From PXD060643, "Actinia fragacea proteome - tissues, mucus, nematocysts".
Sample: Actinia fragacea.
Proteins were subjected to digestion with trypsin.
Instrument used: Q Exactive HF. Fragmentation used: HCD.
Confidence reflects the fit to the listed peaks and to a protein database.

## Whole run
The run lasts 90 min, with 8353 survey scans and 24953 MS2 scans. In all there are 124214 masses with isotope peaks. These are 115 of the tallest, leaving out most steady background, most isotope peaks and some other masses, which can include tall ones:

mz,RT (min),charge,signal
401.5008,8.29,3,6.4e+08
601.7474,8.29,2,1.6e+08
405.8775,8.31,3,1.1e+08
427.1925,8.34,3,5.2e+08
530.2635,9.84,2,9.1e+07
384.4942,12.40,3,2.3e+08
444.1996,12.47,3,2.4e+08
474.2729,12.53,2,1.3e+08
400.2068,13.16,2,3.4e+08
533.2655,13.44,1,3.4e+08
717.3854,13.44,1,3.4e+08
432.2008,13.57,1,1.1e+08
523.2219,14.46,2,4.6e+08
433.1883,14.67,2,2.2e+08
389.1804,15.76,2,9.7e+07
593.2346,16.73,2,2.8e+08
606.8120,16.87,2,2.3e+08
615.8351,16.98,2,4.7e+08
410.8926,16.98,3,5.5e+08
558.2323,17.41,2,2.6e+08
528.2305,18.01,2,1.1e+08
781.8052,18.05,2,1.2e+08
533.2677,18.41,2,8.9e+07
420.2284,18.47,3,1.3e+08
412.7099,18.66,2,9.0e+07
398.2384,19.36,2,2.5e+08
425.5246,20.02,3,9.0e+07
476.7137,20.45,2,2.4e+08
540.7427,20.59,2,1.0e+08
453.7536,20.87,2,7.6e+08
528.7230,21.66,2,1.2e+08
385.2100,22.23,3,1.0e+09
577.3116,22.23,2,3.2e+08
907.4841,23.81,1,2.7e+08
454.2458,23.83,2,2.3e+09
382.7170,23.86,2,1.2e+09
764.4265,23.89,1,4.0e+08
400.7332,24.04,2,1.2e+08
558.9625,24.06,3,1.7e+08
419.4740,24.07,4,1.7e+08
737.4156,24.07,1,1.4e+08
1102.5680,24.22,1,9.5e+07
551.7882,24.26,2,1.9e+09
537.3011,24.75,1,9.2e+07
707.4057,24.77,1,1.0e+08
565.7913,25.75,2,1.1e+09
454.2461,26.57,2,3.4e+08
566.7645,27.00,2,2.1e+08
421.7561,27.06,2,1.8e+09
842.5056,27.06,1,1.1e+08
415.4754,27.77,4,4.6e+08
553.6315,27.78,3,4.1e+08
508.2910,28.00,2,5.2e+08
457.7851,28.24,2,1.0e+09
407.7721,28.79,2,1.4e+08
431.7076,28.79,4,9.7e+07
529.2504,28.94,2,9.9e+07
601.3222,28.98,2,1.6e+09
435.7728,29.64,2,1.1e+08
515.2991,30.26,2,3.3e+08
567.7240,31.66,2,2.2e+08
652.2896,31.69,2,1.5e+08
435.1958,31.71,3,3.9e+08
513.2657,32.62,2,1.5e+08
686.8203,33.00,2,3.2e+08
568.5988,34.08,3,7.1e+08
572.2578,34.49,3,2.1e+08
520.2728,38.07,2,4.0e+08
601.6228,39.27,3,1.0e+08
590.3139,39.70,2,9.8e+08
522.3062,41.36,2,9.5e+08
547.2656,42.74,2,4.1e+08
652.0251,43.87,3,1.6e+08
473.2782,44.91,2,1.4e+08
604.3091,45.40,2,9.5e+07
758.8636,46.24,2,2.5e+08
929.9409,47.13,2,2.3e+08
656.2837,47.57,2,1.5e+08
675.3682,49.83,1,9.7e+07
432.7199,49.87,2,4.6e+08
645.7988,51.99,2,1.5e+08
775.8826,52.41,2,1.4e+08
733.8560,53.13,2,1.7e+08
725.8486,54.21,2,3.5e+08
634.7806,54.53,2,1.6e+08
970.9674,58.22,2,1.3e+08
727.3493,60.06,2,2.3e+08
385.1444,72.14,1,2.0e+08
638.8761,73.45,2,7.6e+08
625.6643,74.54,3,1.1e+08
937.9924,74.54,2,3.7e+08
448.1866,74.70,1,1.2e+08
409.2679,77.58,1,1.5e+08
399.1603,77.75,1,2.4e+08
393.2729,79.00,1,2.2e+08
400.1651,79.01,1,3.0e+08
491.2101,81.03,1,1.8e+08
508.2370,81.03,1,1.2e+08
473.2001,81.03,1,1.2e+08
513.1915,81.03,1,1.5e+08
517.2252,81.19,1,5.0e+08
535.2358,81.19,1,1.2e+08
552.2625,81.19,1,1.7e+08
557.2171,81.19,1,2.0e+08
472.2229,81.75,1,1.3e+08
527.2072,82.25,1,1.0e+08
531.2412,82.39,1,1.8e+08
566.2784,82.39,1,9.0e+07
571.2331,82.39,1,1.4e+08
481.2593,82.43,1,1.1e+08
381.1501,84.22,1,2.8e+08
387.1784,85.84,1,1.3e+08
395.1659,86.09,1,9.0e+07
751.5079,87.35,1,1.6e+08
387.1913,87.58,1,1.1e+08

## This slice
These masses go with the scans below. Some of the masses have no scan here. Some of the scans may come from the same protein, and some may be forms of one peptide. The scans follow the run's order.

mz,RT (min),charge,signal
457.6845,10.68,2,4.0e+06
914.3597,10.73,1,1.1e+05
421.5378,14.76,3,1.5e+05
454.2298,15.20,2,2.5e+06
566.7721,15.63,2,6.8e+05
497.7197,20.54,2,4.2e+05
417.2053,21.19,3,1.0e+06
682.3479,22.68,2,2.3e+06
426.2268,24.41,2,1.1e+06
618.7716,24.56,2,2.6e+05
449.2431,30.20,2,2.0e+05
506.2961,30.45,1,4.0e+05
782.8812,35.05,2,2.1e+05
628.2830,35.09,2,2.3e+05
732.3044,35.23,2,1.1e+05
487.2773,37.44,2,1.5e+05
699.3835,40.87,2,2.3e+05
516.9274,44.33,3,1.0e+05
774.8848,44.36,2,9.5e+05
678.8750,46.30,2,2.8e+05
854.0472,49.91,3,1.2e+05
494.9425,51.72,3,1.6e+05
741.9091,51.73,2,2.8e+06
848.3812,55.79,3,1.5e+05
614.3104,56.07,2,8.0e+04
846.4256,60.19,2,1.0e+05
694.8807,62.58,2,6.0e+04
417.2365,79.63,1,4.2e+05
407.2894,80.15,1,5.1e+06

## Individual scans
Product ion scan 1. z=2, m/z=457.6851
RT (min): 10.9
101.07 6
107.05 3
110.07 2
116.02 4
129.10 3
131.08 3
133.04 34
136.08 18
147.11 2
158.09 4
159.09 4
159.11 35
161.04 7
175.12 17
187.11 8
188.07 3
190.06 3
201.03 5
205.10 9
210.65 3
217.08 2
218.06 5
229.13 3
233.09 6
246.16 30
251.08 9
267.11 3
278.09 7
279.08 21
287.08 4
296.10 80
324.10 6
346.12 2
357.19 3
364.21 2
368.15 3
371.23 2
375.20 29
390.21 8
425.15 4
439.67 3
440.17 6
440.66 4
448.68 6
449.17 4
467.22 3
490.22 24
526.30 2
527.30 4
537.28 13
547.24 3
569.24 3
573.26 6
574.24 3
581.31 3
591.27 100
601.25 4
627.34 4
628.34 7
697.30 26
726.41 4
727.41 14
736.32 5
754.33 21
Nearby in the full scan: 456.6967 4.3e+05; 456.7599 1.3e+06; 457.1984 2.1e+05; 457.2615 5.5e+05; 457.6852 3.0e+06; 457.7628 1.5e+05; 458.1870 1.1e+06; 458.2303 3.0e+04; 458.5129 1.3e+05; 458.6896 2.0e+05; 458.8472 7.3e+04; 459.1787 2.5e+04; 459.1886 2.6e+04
Best match: C(+57.02)YTDEAR
Confidence: 99%
Close rivals: n/a
Peak annotations: 175.12 y(1), 246.16 y(2), 375.20 y(3), 490.22 y(4), 591.27 y(5), 754.33 y(6), 324.10 b(2), 425.15 b(3), 158.09 y(1)-NH3, 229.13 y(2)-NH3, 357.19 y(3)-H2O, 573.26 y(5)-H2O, 574.24 y(5)-NH3, 736.32 y(6)-H2O, 133.04 a(1), 296.10 a(2), 448.68 prec-H2O(2+), 449.17 prec-NH3(2+), 217.08 internal-TD, 346.12 internal-TDE, 136.08 immonium Y

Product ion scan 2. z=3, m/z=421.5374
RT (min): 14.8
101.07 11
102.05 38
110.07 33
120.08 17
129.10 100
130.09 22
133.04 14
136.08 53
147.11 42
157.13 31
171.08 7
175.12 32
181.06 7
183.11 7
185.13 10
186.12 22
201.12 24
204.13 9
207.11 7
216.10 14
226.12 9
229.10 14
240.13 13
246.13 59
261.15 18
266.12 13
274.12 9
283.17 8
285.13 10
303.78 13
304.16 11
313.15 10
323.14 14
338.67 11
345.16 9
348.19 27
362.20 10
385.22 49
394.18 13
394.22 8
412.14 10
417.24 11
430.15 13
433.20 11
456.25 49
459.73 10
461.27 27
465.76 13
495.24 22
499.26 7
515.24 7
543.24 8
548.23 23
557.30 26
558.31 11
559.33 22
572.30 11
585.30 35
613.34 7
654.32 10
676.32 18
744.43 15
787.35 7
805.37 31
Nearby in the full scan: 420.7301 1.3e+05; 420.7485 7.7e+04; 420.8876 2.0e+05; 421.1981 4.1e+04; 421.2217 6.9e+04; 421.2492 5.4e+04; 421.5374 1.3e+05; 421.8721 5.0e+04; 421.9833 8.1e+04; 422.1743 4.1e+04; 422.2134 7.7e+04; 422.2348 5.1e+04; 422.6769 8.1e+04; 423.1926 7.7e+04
Best match: C(+57.02)IAIEKDEER
Confidence: 99%
Close rivals: n/a
Peak annotations: 175.12 y(1), 304.16 y(2), 433.20 y(3), 548.23 y(4), 676.32 y(5), 338.67 y(5)(2+), 805.37 y(6), 459.73 y(7)(2+), 495.24 y(8)(2+), 274.12 b(2), 345.16 b(3), 787.35 y(6)-H2O, 394.18 y(6)-H2O(2+), 133.04 a(1), 246.13 a(2), 102.05 immonium E

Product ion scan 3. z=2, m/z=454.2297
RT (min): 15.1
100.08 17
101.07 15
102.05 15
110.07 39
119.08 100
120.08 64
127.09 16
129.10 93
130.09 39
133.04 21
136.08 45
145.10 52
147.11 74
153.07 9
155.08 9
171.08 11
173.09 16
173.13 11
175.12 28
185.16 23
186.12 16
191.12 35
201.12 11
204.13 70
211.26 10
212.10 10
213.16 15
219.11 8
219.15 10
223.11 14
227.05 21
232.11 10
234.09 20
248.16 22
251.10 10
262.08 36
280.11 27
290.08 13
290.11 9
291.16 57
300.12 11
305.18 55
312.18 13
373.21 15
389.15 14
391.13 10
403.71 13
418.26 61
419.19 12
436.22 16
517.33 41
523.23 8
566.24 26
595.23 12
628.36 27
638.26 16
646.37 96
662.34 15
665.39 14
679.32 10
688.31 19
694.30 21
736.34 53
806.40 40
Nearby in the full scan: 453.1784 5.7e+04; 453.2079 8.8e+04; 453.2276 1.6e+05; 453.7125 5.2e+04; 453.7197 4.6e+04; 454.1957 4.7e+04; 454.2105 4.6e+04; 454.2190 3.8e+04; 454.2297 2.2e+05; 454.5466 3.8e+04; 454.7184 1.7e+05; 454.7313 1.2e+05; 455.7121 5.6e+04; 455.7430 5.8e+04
Best match: TC(+57.02)EVLGTK
Confidence: 99%
Close rivals: n/a
Peak annotations: 147.11 y(1), 248.16 y(2), 305.18 y(3), 418.26 y(4), 517.33 y(5), 646.37 y(6), 806.40 y(7), 403.71 y(7)(2+), 262.08 b(2), 391.13 b(3), 129.10 y(1)-H2O, 130.09 y(1)-NH3, 201.12 y(4)-NH3(2+), 628.36 y(6)-H2O, 234.09 a(2), 389.15 internal-C(+57.02)EV, 102.05 immonium E, 133.04 immonium C(cam)

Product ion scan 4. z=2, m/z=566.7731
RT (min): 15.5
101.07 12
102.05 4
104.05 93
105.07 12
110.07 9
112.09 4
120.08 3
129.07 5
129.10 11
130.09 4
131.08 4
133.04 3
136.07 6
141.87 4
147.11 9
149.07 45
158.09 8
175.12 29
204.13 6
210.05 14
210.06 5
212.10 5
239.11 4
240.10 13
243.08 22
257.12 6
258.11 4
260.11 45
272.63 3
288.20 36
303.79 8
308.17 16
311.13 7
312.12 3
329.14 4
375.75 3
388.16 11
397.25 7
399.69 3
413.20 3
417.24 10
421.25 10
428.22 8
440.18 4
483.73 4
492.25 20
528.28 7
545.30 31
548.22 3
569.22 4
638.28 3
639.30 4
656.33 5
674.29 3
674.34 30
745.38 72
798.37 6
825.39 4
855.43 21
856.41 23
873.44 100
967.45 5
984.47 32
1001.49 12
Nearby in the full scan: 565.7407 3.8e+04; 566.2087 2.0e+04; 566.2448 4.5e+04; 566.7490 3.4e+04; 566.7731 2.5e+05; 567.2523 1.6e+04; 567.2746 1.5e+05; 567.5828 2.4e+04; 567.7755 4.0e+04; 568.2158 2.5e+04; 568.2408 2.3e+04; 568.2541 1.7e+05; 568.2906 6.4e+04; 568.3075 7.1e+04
Best match: MQQAEQELR
Confidence: 99%
Close rivals: n/a
Peak annotations: 175.12 y(1), 288.20 y(2), 417.24 y(3), 545.30 y(4), 674.34 y(5), 745.38 y(6), 873.44 y(7), 1001.49 y(8), 260.11 b(2), 388.16 b(3), 158.09 y(1)-NH3, 528.28 y(4)-NH3, 656.33 y(5)-H2O, 855.43 y(7)-H2O, 856.41 y(7)-NH3, 428.22 y(7)-H2O(2+), 984.47 y(8)-NH3, 492.25 y(8)-H2O(2+), 243.08 b(2)-NH3, 240.10 internal-EQ-H2O, 257.12 internal-QQ, 258.11 internal-EQ, 311.13 internal-QAE-H2O, 329.14 internal-QAE, 101.07 immonium Q, 102.05 immonium E, 104.05 immonium M, 112.09 immonium R-NH3

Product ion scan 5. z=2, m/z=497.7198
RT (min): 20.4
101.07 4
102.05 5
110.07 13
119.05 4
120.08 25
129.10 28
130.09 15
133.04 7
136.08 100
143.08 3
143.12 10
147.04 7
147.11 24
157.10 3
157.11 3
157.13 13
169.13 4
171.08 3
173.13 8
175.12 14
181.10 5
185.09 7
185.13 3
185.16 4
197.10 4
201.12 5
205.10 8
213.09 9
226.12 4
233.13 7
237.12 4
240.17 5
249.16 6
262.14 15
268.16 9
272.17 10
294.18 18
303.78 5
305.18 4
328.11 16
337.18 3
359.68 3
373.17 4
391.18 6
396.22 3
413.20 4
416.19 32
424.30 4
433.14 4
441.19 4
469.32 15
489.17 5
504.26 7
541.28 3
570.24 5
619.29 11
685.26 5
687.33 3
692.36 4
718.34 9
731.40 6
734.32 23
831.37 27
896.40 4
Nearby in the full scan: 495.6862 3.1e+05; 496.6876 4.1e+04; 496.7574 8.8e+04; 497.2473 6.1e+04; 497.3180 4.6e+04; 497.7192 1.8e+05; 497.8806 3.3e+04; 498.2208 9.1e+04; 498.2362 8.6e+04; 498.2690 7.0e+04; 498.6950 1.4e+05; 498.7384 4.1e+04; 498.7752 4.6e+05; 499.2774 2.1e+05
Best match: YPDDIEDK
Confidence: 99%
Close rivals: n/a
Peak annotations: 147.11 y(1), 262.14 y(2), 391.18 y(3), 504.26 y(4), 619.29 y(5), 734.32 y(6), 831.37 y(7), 416.19 y(7)(2+), 129.10 y(1)-H2O, 130.09 y(1)-NH3, 373.17 y(3)-H2O, 233.13 a(2), 185.09 internal-PD-CO, 213.09 internal-PD, 328.11 internal-PDD, 441.19 internal-PDDI, 570.24 internal-PDDIE, 685.26 internal-PDDIED, 102.05 immonium E, 136.08 immonium Y

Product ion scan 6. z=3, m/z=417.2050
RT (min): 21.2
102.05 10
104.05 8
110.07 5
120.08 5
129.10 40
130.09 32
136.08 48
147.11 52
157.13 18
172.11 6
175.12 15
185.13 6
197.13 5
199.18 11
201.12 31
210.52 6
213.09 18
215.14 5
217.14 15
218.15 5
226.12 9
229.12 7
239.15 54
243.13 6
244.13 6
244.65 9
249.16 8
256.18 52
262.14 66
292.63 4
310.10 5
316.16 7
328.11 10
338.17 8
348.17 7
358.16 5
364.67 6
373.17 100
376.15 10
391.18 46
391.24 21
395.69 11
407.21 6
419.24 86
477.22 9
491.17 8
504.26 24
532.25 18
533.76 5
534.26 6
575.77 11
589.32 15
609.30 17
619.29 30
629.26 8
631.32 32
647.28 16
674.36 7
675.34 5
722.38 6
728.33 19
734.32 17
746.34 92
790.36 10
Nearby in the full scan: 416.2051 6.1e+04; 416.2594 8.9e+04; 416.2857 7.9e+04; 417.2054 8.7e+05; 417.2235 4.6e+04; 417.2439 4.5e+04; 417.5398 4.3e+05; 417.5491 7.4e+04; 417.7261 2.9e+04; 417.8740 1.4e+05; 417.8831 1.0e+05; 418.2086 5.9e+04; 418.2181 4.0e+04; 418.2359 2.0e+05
Compared with scan 5, the neutral mass is about 255.17 Da heavier. The peaks in common include that scan's y(1), y(2), y(3), y(4), y(5) and y(6).
Best match: VRYPDDIEDK
Confidence: 99%
Close rivals: n/a
Peak annotations: 147.11 y(1), 262.14 y(2), 391.18 y(3), 504.26 y(4), 619.29 y(5), 734.32 y(6), 575.77 y(9)(2+), 256.18 b(2), 419.24 b(3), 631.32 b(5), 316.16 b(5)(2+), 746.34 b(6), 129.10 y(1)-H2O, 130.09 y(1)-NH3, 244.13 y(2)-H2O, 373.17 y(3)-H2O, 239.15 b(2)-NH3, 120.08 b(2)-NH3(2+), 728.33 b(6)-H2O, 364.67 b(6)-H2O(2+), 391.24 a(3), 201.12 internal-DI-CO, 213.09 internal-PD, 215.14 internal-IE-CO, 229.12 internal-DI, 243.13 internal-IE, 328.11 internal-PDD, 358.16 internal-DIE, 376.15 internal-YPD, 491.17 internal-YPDD, 532.25 internal-RYPD, 102.05 immonium E, 136.08 immonium Y

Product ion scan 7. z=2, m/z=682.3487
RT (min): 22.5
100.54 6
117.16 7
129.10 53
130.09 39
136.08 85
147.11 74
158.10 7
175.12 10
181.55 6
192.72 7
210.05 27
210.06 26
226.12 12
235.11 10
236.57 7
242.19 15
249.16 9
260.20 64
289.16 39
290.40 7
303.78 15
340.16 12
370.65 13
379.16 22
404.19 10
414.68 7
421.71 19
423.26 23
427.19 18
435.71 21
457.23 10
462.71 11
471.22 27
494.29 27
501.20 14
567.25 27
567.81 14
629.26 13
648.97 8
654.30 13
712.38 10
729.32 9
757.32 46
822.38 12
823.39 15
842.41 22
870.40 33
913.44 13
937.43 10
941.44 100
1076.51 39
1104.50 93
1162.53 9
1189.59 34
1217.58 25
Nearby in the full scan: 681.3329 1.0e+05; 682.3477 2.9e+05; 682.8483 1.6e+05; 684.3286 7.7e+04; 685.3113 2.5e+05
Best match: unidentified

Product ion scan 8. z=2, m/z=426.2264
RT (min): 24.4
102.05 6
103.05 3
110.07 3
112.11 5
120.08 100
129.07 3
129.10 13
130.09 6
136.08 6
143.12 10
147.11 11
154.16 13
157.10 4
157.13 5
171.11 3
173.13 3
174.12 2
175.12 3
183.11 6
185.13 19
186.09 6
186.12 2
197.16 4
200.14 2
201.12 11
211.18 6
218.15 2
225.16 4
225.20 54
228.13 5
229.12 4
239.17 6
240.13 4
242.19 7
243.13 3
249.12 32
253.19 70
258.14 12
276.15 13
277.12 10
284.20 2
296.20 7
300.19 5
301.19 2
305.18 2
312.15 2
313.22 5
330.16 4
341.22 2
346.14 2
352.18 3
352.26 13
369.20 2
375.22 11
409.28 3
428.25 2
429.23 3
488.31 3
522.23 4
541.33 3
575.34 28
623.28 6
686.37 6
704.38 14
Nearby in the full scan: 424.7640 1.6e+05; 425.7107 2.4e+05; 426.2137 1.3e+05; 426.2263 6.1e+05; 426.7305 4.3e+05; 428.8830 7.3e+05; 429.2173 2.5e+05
Best match: FESLVEK
Confidence: 99%
Close rivals: n/a
Peak annotations: 147.11 y(1), 276.15 y(2), 375.22 y(3), 488.31 y(4), 575.34 y(5), 704.38 y(6), 277.12 b(2), 129.10 y(1)-H2O, 130.09 y(1)-NH3, 258.14 y(2)-H2O, 686.37 y(6)-H2O, 346.14 b(3)-H2O, 249.12 a(2), 173.13 internal-SL-CO, 183.11 internal-SL-H2O, 201.12 internal-SL, 229.12 internal-VE, 300.19 internal-SLV, 312.15 internal-ESL-H2O, 330.16 internal-ESL, 429.23 internal-ESLV, 102.05 immonium E, 120.08 immonium F

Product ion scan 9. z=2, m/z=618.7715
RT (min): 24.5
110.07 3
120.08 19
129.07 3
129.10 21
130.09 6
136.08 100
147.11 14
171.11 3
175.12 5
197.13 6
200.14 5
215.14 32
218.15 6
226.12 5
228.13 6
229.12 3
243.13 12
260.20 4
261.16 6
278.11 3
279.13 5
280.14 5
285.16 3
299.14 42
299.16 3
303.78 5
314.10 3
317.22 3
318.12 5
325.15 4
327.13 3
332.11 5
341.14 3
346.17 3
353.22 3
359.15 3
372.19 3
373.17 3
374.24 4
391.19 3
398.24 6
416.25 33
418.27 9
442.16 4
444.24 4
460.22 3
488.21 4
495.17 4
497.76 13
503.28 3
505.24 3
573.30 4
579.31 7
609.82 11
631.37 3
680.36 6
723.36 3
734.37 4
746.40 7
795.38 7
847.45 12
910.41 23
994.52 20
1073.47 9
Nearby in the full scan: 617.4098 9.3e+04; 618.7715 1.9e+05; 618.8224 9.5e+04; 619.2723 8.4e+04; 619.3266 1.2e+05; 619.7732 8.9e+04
Best match: YYDDTYPTAK
Confidence: 99%
Close rivals: n/a
Peak annotations: 147.11 y(1), 218.15 y(2), 416.25 y(4), 579.31 y(5), 680.36 y(6), 795.38 y(7), 910.41 y(8), 1073.47 y(9), 327.13 b(2), 442.16 b(3), 129.10 y(1)-H2O, 130.09 y(1)-NH3, 200.14 y(2)-H2O, 398.24 y(4)-H2O, 299.14 a(2), 314.10 internal-DDT-H2O, 332.11 internal-DDT, 495.17 internal-YDDT, 136.08 immonium Y

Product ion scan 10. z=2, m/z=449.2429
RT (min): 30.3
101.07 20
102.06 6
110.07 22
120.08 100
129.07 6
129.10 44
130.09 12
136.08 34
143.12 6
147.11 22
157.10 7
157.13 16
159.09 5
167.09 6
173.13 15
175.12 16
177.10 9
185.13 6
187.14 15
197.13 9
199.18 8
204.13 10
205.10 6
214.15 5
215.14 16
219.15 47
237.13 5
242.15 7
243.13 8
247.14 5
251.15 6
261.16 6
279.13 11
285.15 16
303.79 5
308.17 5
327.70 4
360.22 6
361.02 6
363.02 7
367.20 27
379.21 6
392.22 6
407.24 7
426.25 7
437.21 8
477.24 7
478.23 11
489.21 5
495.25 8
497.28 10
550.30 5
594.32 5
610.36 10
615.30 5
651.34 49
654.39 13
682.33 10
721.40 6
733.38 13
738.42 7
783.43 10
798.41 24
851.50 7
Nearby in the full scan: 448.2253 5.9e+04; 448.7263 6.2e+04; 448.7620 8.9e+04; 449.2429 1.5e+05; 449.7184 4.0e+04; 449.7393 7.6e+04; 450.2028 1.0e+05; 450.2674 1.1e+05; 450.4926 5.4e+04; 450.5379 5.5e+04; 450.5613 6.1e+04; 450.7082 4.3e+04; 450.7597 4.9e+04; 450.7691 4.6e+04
Best match: VFGVQYGK
Confidence: 99%
Close rivals: n/a
Peak annotations: 147.11 y(1), 204.13 y(2), 367.20 y(3), 495.25 y(4), 594.32 y(5), 651.34 y(6), 798.41 y(7), 247.14 b(2), 129.10 y(1)-H2O, 130.09 y(1)-NH3, 477.24 y(4)-H2O, 478.23 y(4)-NH3, 219.15 a(2), 157.10 internal-GV, 177.10 internal-FG-CO, 205.10 internal-FG, 285.15 internal-GVQ, 101.07 immonium Q, 120.08 immonium F, 136.08 immonium Y

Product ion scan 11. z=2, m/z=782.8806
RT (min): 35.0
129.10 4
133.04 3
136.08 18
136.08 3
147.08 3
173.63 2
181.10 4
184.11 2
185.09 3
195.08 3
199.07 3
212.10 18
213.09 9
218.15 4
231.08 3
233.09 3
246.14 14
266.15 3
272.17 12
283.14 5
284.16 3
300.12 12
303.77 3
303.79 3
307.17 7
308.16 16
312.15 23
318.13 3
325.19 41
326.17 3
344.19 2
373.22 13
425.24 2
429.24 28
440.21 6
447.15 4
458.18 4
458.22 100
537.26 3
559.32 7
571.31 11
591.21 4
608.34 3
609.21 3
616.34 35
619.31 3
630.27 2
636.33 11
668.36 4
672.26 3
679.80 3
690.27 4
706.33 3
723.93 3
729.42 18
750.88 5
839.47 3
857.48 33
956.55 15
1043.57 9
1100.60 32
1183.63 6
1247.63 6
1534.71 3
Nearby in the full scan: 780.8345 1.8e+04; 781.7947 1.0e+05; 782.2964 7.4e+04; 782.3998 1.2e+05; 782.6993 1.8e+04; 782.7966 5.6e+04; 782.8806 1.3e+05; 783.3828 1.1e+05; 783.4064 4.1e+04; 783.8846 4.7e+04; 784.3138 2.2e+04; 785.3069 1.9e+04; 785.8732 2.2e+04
Best match: DTTM(+15.99)GSVQIGSVTPR
Confidence: 99%
Close rivals: n/a
Peak annotations: 272.17 y(2), 373.22 y(3), 559.32 y(5), 616.34 y(6), 729.42 y(7), 857.48 y(8), 429.24 y(8)(2+), 956.55 y(9), 1043.57 y(10), 1100.60 y(11), 1247.63 y(12), 318.13 b(3), 609.21 b(6), 839.47 y(8)-H2O, 1183.63 y(12)-CH4SO, 199.07 b(2)-H2O, 300.12 b(3)-H2O, 447.15 b(4)-H2O, 458.18 b(5)-CH4SO, 591.21 b(6)-H2O, 690.27 b(7)-H2O, 750.88 prec-CH4SO(2+)

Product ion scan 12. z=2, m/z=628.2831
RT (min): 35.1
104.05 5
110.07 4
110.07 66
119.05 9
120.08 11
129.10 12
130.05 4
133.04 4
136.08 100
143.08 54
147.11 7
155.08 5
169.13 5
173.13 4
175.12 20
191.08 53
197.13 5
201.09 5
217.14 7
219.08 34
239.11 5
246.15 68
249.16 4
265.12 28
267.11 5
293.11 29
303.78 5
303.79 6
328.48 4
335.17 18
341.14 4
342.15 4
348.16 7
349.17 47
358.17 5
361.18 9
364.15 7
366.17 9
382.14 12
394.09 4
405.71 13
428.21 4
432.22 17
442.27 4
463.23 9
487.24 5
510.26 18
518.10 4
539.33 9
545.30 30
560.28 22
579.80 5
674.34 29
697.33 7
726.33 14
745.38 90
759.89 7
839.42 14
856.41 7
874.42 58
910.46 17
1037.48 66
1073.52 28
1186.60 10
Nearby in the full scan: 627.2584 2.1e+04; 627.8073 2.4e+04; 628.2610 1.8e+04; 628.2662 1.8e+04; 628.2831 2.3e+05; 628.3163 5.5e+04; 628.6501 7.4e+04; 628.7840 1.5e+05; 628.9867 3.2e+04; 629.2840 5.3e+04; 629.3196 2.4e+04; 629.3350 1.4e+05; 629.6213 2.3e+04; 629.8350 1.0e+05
Best match: SMYEAELADAR
Confidence: 99%
Close rivals: n/a
Peak annotations: 175.12 y(1), 246.15 y(2), 361.18 y(3), 432.22 y(4), 545.30 y(5), 674.34 y(6), 745.38 y(7), 874.42 y(8), 1037.48 y(9), 219.08 b(2), 382.14 b(3), 856.41 y(8)-H2O, 191.08 a(2), 201.09 internal-EA, 265.12 internal-YE-CO, 293.11 internal-YE, 364.15 internal-YEA, 104.05 immonium M, 136.08 immonium Y
Likely co-fragmented peptide: HEVPPHIYAITDTAYR (3+), giving 267.11 b(2), 366.17 b(3), 463.23 b(4), 510.26 y(4), 560.28 b(5), 697.33 b(6), 726.33 y(6), 839.42 y(7), 910.46 y(8), 1073.52 y(9), 1186.60 y(10)

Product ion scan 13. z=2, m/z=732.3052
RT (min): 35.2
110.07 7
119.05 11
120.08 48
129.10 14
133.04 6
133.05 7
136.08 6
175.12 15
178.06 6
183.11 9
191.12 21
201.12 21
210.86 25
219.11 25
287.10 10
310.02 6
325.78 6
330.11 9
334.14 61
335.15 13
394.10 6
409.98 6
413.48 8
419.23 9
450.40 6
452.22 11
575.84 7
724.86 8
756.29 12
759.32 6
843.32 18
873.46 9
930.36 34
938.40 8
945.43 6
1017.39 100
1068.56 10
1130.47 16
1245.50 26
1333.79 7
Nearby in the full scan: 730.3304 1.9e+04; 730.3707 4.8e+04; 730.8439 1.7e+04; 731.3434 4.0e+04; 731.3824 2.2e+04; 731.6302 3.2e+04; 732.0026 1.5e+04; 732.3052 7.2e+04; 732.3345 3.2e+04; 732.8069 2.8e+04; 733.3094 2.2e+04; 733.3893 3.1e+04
Best match: FADISSSYEEC(+57.02)R
Confidence: 99%
Close rivals: n/a
Peak annotations: 175.12 y(1), 335.15 y(2), 756.29 y(5), 843.32 y(6), 930.36 y(7), 1017.39 y(8), 1130.47 y(9), 1245.50 y(10), 219.11 b(2), 334.14 b(3), 191.12 a(2), 183.11 internal-IS-H2O, 201.12 internal-IS, 120.08 immonium F, 133.04 immonium C(cam), 136.08 immonium Y

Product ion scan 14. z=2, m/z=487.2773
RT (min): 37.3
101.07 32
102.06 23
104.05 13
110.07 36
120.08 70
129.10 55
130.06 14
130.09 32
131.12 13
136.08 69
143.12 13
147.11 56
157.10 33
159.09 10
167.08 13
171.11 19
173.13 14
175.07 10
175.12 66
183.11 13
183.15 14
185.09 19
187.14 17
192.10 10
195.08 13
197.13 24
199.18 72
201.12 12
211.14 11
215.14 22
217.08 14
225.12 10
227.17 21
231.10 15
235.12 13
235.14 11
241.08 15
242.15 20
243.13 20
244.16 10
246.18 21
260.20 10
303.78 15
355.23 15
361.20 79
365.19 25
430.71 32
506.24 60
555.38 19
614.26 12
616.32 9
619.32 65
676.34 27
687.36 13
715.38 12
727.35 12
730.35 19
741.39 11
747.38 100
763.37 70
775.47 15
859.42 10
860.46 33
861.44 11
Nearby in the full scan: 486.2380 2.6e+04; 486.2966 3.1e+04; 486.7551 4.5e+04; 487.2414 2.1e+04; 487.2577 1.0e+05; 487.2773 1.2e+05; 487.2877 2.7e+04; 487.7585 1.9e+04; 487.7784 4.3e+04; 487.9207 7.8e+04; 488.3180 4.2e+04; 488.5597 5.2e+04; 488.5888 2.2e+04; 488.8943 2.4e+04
Best match: ILQIAMER
Confidence: 98%
Close rivals: n/a
Peak annotations: 175.12 y(1), 506.24 y(4), 619.32 y(5), 747.38 y(6), 860.46 y(7), 227.17 b(2), 355.23 b(3), 730.35 y(6)-NH3, 365.19 y(6)-H2O(2+), 199.18 a(2), 101.07 immonium Q, 102.06 immonium E, 104.05 immonium M

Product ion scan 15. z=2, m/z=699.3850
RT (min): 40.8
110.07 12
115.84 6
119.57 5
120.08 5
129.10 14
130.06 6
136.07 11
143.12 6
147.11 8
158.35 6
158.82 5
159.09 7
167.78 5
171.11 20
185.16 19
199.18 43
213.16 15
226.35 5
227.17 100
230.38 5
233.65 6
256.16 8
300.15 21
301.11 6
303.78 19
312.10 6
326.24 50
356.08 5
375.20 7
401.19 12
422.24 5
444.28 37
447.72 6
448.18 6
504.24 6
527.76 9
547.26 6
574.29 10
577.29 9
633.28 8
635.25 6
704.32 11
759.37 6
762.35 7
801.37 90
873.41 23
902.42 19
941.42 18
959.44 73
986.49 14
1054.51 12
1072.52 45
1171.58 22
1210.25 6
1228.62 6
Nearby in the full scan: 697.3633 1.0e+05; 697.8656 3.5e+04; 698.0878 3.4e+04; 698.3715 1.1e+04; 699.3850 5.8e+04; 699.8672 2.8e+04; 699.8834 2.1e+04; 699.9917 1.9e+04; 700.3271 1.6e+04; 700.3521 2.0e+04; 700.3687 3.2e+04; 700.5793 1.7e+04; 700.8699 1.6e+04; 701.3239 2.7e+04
Best match: LLVLGTPAEEGGGGK
Confidence: 99%
Close rivals: n/a
Peak annotations: 147.11 y(1), 375.20 y(5), 504.24 y(6), 633.28 y(7), 704.32 y(8), 801.37 y(9), 401.19 y(9)(2+), 902.42 y(10), 959.44 y(11), 1072.52 y(12), 1171.58 y(13), 227.17 b(2), 326.24 b(3), 129.10 y(1)-H2O, 941.42 y(11)-H2O, 1054.51 y(12)-H2O, 527.76 y(12)-H2O(2+), 577.29 y(13)-H2O(2+), 199.18 a(2), 143.12 internal-LG-CO, 171.11 internal-LG, 185.16 internal-LV-CO, 213.16 internal-LV, 301.11 internal-EGGG

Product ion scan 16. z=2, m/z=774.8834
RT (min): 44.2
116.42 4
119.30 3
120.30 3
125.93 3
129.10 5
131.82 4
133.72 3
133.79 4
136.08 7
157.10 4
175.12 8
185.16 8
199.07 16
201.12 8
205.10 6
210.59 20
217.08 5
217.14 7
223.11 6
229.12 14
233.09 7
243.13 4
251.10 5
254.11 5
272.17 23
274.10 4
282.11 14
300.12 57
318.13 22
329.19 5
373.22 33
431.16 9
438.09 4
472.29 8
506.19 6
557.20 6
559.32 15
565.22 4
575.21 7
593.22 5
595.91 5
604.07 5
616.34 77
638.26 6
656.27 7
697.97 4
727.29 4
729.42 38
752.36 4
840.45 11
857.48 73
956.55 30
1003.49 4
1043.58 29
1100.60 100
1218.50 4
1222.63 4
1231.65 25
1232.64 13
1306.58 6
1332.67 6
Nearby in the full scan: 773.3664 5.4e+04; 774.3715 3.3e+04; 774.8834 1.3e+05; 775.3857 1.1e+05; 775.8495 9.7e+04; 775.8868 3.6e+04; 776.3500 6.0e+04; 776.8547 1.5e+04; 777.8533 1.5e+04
Compared with scan 11, this peptide measures about 15.99 Da lighter. The peaks in common include that scan's y(3), y(5), y(6), y(7), y(8), y(9), y(10) and y(11). Moved by the same mass: that scan's b(6) to 593.22, y(12) to 1231.65.
Best match: DTTMGSVQIGSVTPR
Confidence: 99%
Close rivals: n/a
Peak annotations: 175.12 y(1), 272.17 y(2), 373.22 y(3), 472.29 y(4), 559.32 y(5), 616.34 y(6), 729.42 y(7), 857.48 y(8), 956.55 y(9), 1043.58 y(10), 1100.60 y(11), 1231.65 y(12), 217.08 b(2), 318.13 b(3), 506.19 b(5), 593.22 b(6), 840.45 y(8)-NH3, 199.07 b(2)-H2O, 300.12 b(3)-H2O, 431.16 b(4)-H2O, 575.21 b(6)-H2O, 565.22 a(6), 201.12 internal-VT, 205.10 internal-TM-CO, 233.09 internal-TM

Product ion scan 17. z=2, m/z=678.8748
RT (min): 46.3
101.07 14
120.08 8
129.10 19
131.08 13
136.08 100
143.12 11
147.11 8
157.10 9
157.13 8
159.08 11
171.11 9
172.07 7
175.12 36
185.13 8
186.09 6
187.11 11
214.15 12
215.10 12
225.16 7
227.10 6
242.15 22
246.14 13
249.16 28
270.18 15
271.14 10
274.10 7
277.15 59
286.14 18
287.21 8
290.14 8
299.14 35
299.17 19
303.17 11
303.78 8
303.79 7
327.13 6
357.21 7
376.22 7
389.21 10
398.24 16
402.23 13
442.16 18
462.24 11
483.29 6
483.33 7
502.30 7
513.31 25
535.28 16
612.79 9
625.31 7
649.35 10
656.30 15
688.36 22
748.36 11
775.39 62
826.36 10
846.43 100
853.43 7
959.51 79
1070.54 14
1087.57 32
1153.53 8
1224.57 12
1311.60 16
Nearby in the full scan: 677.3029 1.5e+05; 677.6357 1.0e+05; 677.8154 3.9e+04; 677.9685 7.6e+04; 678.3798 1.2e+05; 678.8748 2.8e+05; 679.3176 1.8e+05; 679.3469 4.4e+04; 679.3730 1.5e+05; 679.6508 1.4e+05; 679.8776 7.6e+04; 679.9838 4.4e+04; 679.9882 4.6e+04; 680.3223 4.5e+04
Best match: VGIQLASGEIVDR
Confidence: 99%
Close rivals: n/a
Peak annotations: 175.12 y(1), 290.14 y(2), 389.21 y(3), 502.30 y(4), 688.36 y(6), 775.39 y(7), 846.43 y(8), 959.51 y(9), 1087.57 y(10), 157.10 b(2), 270.18 b(3), 398.24 b(4), 1070.54 y(10)-NH3, 535.28 y(10)-H2O(2+), 129.10 a(2), 274.10 internal-SGE, 299.17 internal-GIQ, 101.07 immonium Q

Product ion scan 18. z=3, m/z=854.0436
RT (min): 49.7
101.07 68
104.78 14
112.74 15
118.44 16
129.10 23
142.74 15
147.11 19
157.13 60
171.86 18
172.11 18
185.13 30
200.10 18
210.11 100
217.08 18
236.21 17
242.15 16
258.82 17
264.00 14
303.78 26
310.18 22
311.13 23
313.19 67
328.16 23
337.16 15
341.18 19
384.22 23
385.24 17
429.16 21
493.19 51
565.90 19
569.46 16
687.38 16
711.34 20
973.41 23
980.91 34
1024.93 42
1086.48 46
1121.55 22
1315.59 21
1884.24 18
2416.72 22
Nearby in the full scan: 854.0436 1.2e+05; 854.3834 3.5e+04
Best match: AIQAQSPDTDMSEVIDM(+15.99)HTYYK via the M+1 peak
Confidence: 60%
Close rivals: AIQAQ(+0.98)SPDTDMSEVIDM(+15.99)HTYYK (30%)
A deamidated peptide is hard to tell from a heavier isotope of the unmodified one.
Peak annotations (first sequence): 147.11 y(1), 310.18 y(2), 711.34 y(5), 973.41 y(7), 1086.48 y(8), 980.91 y(16)(2+), 185.13 b(2), 313.19 b(3), 384.22 b(4), 129.10 y(1)-H2O, 157.13 a(2), 328.16 internal-QAQ, 429.16 internal-PDTD, 101.07 immonium Q

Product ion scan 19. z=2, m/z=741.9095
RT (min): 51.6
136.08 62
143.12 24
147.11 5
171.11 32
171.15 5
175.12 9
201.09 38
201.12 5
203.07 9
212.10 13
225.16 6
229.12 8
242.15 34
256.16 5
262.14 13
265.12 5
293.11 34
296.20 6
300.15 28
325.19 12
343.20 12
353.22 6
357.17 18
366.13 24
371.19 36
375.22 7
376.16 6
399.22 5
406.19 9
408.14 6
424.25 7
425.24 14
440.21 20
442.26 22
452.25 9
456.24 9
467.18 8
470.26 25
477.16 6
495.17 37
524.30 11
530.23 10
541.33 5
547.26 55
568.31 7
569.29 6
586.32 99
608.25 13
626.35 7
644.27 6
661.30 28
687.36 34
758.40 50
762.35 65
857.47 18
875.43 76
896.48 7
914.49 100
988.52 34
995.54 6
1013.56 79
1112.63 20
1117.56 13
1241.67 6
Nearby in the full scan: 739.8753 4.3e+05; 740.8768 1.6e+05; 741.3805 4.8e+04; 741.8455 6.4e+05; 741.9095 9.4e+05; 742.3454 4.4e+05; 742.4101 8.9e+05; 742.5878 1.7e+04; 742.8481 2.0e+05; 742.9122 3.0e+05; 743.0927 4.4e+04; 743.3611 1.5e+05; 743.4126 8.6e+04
Best match: GIAEVVGVATPNIDK
Confidence: 99%
Close rivals: n/a
Peak annotations: 147.11 y(1), 262.14 y(2), 375.22 y(3), 586.32 y(5), 687.36 y(6), 758.40 y(7), 857.47 y(8), 914.49 y(9), 1013.56 y(10), 1112.63 y(11), 1241.67 y(12), 171.11 b(2), 242.15 b(3), 371.19 b(4), 470.26 b(5), 626.35 b(7), 568.31 y(5)-H2O, 569.29 y(5)-NH3, 896.48 y(9)-H2O, 995.54 y(10)-H2O, 452.25 b(5)-H2O, 143.12 a(2), 343.20 a(4), 442.26 a(5), 201.09 internal-AE, 201.12 internal-EV-CO, 212.10 internal-PN, 229.12 internal-EV, 256.16 internal-VVG, 300.15 internal-AEV, 325.19 internal-PNI, 399.22 internal-AEVV, 440.21 internal-PNID

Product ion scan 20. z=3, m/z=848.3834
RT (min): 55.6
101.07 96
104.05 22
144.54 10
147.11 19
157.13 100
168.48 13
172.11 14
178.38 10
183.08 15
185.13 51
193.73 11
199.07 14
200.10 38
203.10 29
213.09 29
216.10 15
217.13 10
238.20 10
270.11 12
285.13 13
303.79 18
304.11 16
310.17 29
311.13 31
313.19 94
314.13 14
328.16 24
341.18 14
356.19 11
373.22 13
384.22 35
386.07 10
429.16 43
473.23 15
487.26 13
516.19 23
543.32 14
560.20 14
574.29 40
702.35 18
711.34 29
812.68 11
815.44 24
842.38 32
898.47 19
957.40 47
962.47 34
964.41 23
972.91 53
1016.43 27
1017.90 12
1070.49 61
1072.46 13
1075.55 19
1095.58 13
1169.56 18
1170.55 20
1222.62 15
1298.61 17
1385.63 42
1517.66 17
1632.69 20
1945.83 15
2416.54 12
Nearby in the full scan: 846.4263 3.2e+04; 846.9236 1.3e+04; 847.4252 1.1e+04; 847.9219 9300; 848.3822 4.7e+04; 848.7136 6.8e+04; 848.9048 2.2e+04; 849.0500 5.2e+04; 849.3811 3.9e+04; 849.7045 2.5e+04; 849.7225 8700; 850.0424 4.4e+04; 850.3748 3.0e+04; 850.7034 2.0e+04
Best match: AIQAQSPDTDMSEVIDMHTYYK
Confidence: 99%
Close rivals: n/a
Peak annotations: 147.11 y(1), 310.17 y(2), 473.23 y(3), 574.29 y(4), 711.34 y(5), 842.38 y(6), 957.40 y(7), 1070.49 y(8), 1169.56 y(9), 1298.61 y(10), 1385.63 y(11), 972.91 y(16)(2+), 1016.43 y(17)(2+), 185.13 b(2), 313.19 b(3), 384.22 b(4), 964.41 y(16)-NH3(2+), 157.13 a(2), 172.11 internal-QA-CO, 200.10 internal-QA, 213.09 internal-PD, 216.10 internal-QS, 314.13 internal-PDT, 328.16 internal-QAQ, 429.16 internal-PDTD, 560.20 internal-PDTDM, 101.07 immonium Q, 104.05 immonium M

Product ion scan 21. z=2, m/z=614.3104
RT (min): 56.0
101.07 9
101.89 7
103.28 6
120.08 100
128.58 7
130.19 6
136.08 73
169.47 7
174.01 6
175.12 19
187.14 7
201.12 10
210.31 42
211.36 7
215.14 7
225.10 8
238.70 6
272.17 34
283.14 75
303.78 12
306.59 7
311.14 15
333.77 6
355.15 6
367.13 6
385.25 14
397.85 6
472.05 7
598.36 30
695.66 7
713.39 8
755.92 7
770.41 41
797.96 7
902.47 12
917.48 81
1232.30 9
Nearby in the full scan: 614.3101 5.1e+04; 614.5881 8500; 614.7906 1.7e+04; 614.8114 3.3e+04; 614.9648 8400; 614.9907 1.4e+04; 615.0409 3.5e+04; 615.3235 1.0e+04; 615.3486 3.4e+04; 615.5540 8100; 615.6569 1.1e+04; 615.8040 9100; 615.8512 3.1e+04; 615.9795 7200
Best match: FYFGDNVIPR
Confidence: 99%
Close rivals: n/a
Peak annotations: 175.12 y(1), 272.17 y(2), 385.25 y(3), 598.36 y(5), 713.39 y(6), 770.41 y(7), 917.48 y(8), 311.14 b(2), 283.14 a(2), 120.08 immonium F, 136.08 immonium Y

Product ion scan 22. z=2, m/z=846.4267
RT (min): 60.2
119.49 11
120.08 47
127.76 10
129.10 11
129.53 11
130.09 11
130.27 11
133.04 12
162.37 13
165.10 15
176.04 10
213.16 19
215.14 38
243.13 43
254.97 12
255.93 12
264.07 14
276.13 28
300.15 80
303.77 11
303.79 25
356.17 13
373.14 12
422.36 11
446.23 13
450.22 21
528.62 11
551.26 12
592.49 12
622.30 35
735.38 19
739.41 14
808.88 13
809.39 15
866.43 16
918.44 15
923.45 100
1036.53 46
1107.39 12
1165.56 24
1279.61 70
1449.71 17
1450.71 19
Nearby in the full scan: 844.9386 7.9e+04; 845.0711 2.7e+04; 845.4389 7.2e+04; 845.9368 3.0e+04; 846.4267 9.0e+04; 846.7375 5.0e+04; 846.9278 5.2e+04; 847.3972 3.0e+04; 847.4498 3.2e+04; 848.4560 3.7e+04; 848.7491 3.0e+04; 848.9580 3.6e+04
Best match: IEGINELGMLATSTDK
Confidence: 99%
Close rivals: n/a
Peak annotations: 450.22 y(4), 551.26 y(5), 622.30 y(6), 735.38 y(7), 866.43 y(8), 923.45 y(9), 1036.53 y(10), 1165.56 y(11), 1279.61 y(12), 1449.71 y(14), 243.13 b(2), 300.15 b(3), 129.10 y(1)-H2O, 130.09 y(1)-NH3, 809.39 b(8)-NH3, 215.14 a(2), 1450.71 y(14) 13C

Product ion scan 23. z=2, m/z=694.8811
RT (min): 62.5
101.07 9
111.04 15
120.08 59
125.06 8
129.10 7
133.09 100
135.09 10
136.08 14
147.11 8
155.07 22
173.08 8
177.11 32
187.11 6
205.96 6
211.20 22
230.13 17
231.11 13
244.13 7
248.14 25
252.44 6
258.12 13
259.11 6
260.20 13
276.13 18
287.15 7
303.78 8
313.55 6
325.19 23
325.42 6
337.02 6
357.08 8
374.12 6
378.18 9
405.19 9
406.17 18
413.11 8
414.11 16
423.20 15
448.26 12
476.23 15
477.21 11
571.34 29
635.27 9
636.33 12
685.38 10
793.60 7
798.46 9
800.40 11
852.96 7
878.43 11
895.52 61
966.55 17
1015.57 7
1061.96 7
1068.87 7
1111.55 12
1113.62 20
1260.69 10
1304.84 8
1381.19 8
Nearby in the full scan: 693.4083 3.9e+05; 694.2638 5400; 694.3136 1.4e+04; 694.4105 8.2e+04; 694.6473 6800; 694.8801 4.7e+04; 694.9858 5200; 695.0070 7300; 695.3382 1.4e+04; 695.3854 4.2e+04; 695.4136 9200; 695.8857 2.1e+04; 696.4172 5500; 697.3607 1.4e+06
Best match: QFFAPLNPVDIK
Confidence: 99%
Close rivals: n/a
Peak annotations: 147.11 y(1), 260.20 y(2), 571.34 y(5), 685.38 y(6), 798.46 y(7), 895.52 y(8), 448.26 y(8)(2+), 966.55 y(9), 1113.62 y(10), 1260.69 y(11), 276.13 b(2), 423.20 b(3), 129.10 y(1)-H2O, 258.12 b(2)-H2O, 259.11 b(2)-NH3, 405.19 b(3)-H2O, 406.17 b(3)-NH3, 476.23 b(4)-H2O, 477.21 b(4)-NH3, 800.40 b(7)-H2O, 1111.55 b(10)-H2O, 101.07 a(1), 248.14 a(2), 325.19 internal-PLN, 636.33 internal-PLNPVD, 120.08 immonium F

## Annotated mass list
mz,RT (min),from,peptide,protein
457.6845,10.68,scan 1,C(+57.02)YTDEAR,Uncharacterized protein ZK643.6-like (A0A6P8I9R6)
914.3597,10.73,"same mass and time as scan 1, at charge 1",C(+57.02)YTDEAR,Uncharacterized protein ZK643.6-like (A0A6P8I9R6)
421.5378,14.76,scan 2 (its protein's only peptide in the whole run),C(+57.02)IAIEKDEER,Adipose-secreted signaling protein (A0A6P8IVK1) (rests on one peptide)
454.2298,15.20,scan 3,TC(+57.02)EVLGTK,Tauropine dehydrogenase-like (A0A6P8I762)
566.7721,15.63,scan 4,MQQAEQELR,Endophilin-B1-like isoform X2 (A0A6P8IXB0)
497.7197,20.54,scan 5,YPDDIEDK,Tauropine dehydrogenase-like (A0A6P8I762)
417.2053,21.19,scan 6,VRYPDDIEDK,Tauropine dehydrogenase-like (A0A6P8I762)
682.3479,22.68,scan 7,not assigned,-
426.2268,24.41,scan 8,FESLVEK,Endophilin-B1-like isoform X2 (A0A6P8IXB0)
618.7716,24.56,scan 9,YYDDTYPTAK,Coatomer subunit zeta (A0A6P8HWK7)
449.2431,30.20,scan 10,VFGVQYGK,Uncharacterized protein LOC116308716 (A0A6P8JFB5)
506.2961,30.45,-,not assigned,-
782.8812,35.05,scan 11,DTTM(+15.99)GSVQIGSVTPR,Tauropine dehydrogenase-like (A0A6P8I762)
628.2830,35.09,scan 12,SMYEAELADAR,Lamin-A-like isoform X2 (A0A6P8IXY5)
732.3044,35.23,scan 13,FADISSSYEEC(+57.02)R,Dipeptidyl peptidase 3 (A0A6P8IXL7)
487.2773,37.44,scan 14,ILQIAMER,Probable inactive 1-aminocyclopropane-1-carboxylate synthase-like protein 2 (A0A6P8JCK1)
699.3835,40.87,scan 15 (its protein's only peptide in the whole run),LLVLGTPAEEGGGGK,Peptidase M20 domain-containing protein 2 (A0A6P8IWG2) (rests on one peptide)
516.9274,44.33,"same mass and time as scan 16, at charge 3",DTTMGSVQIGSVTPR,Tauropine dehydrogenase-like (A0A6P8I762)
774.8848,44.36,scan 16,DTTMGSVQIGSVTPR,Tauropine dehydrogenase-like (A0A6P8I762)
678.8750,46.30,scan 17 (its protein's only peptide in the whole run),VGIQLASGEIVDR,"1,4-alpha-glucan-branching enzyme-like isoform X1 (A0A6P8IG85) (rests on one peptide)"
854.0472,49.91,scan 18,AIQAQSPDTDMSEVIDM(+15.99)HTYYK via the M+1 peak (uncertain),Tauropine dehydrogenase-like (A0A6P8I762)
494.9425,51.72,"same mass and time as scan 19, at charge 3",GIAEVVGVATPNIDK,Tauropine dehydrogenase-like (A0A6P8I762)
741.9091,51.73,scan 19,GIAEVVGVATPNIDK,Tauropine dehydrogenase-like (A0A6P8I762)
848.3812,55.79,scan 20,AIQAQSPDTDMSEVIDMHTYYK,Tauropine dehydrogenase-like (A0A6P8I762)
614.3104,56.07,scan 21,FYFGDNVIPR,Ribose-phosphate pyrophosphokinase 4-like (A0A6P8J9A0)
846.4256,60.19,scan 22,IEGINELGMLATSTDK,Collagen alpha-1(XII) chain-like (A0A6P8HVG4)
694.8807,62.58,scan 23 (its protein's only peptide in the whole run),QFFAPLNPVDIK,Heterogeneous nuclear ribonucleoprotein F-like isoform X1 (A0A6P8IT77) (rests on one peptide)
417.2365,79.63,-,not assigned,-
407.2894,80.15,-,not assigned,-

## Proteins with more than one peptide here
- Scans 3, 5, 6, 11, 16, 18, 19 and 20: 6 peptides of Tauropine dehydrogenase-like (LOC116298753, A0A6P8I762, Actinia tenebrosa). These scans cover residues 160-182, 265-296 and 347-361 of its 405 residues.
- Scans 4 and 8: 2 peptides of Endophilin-B1-like isoform X2 (LOC116304926, A0A6P8IXB0, Actinia tenebrosa). These scans cover residues 54-60 and 200-208 of its 359 residues.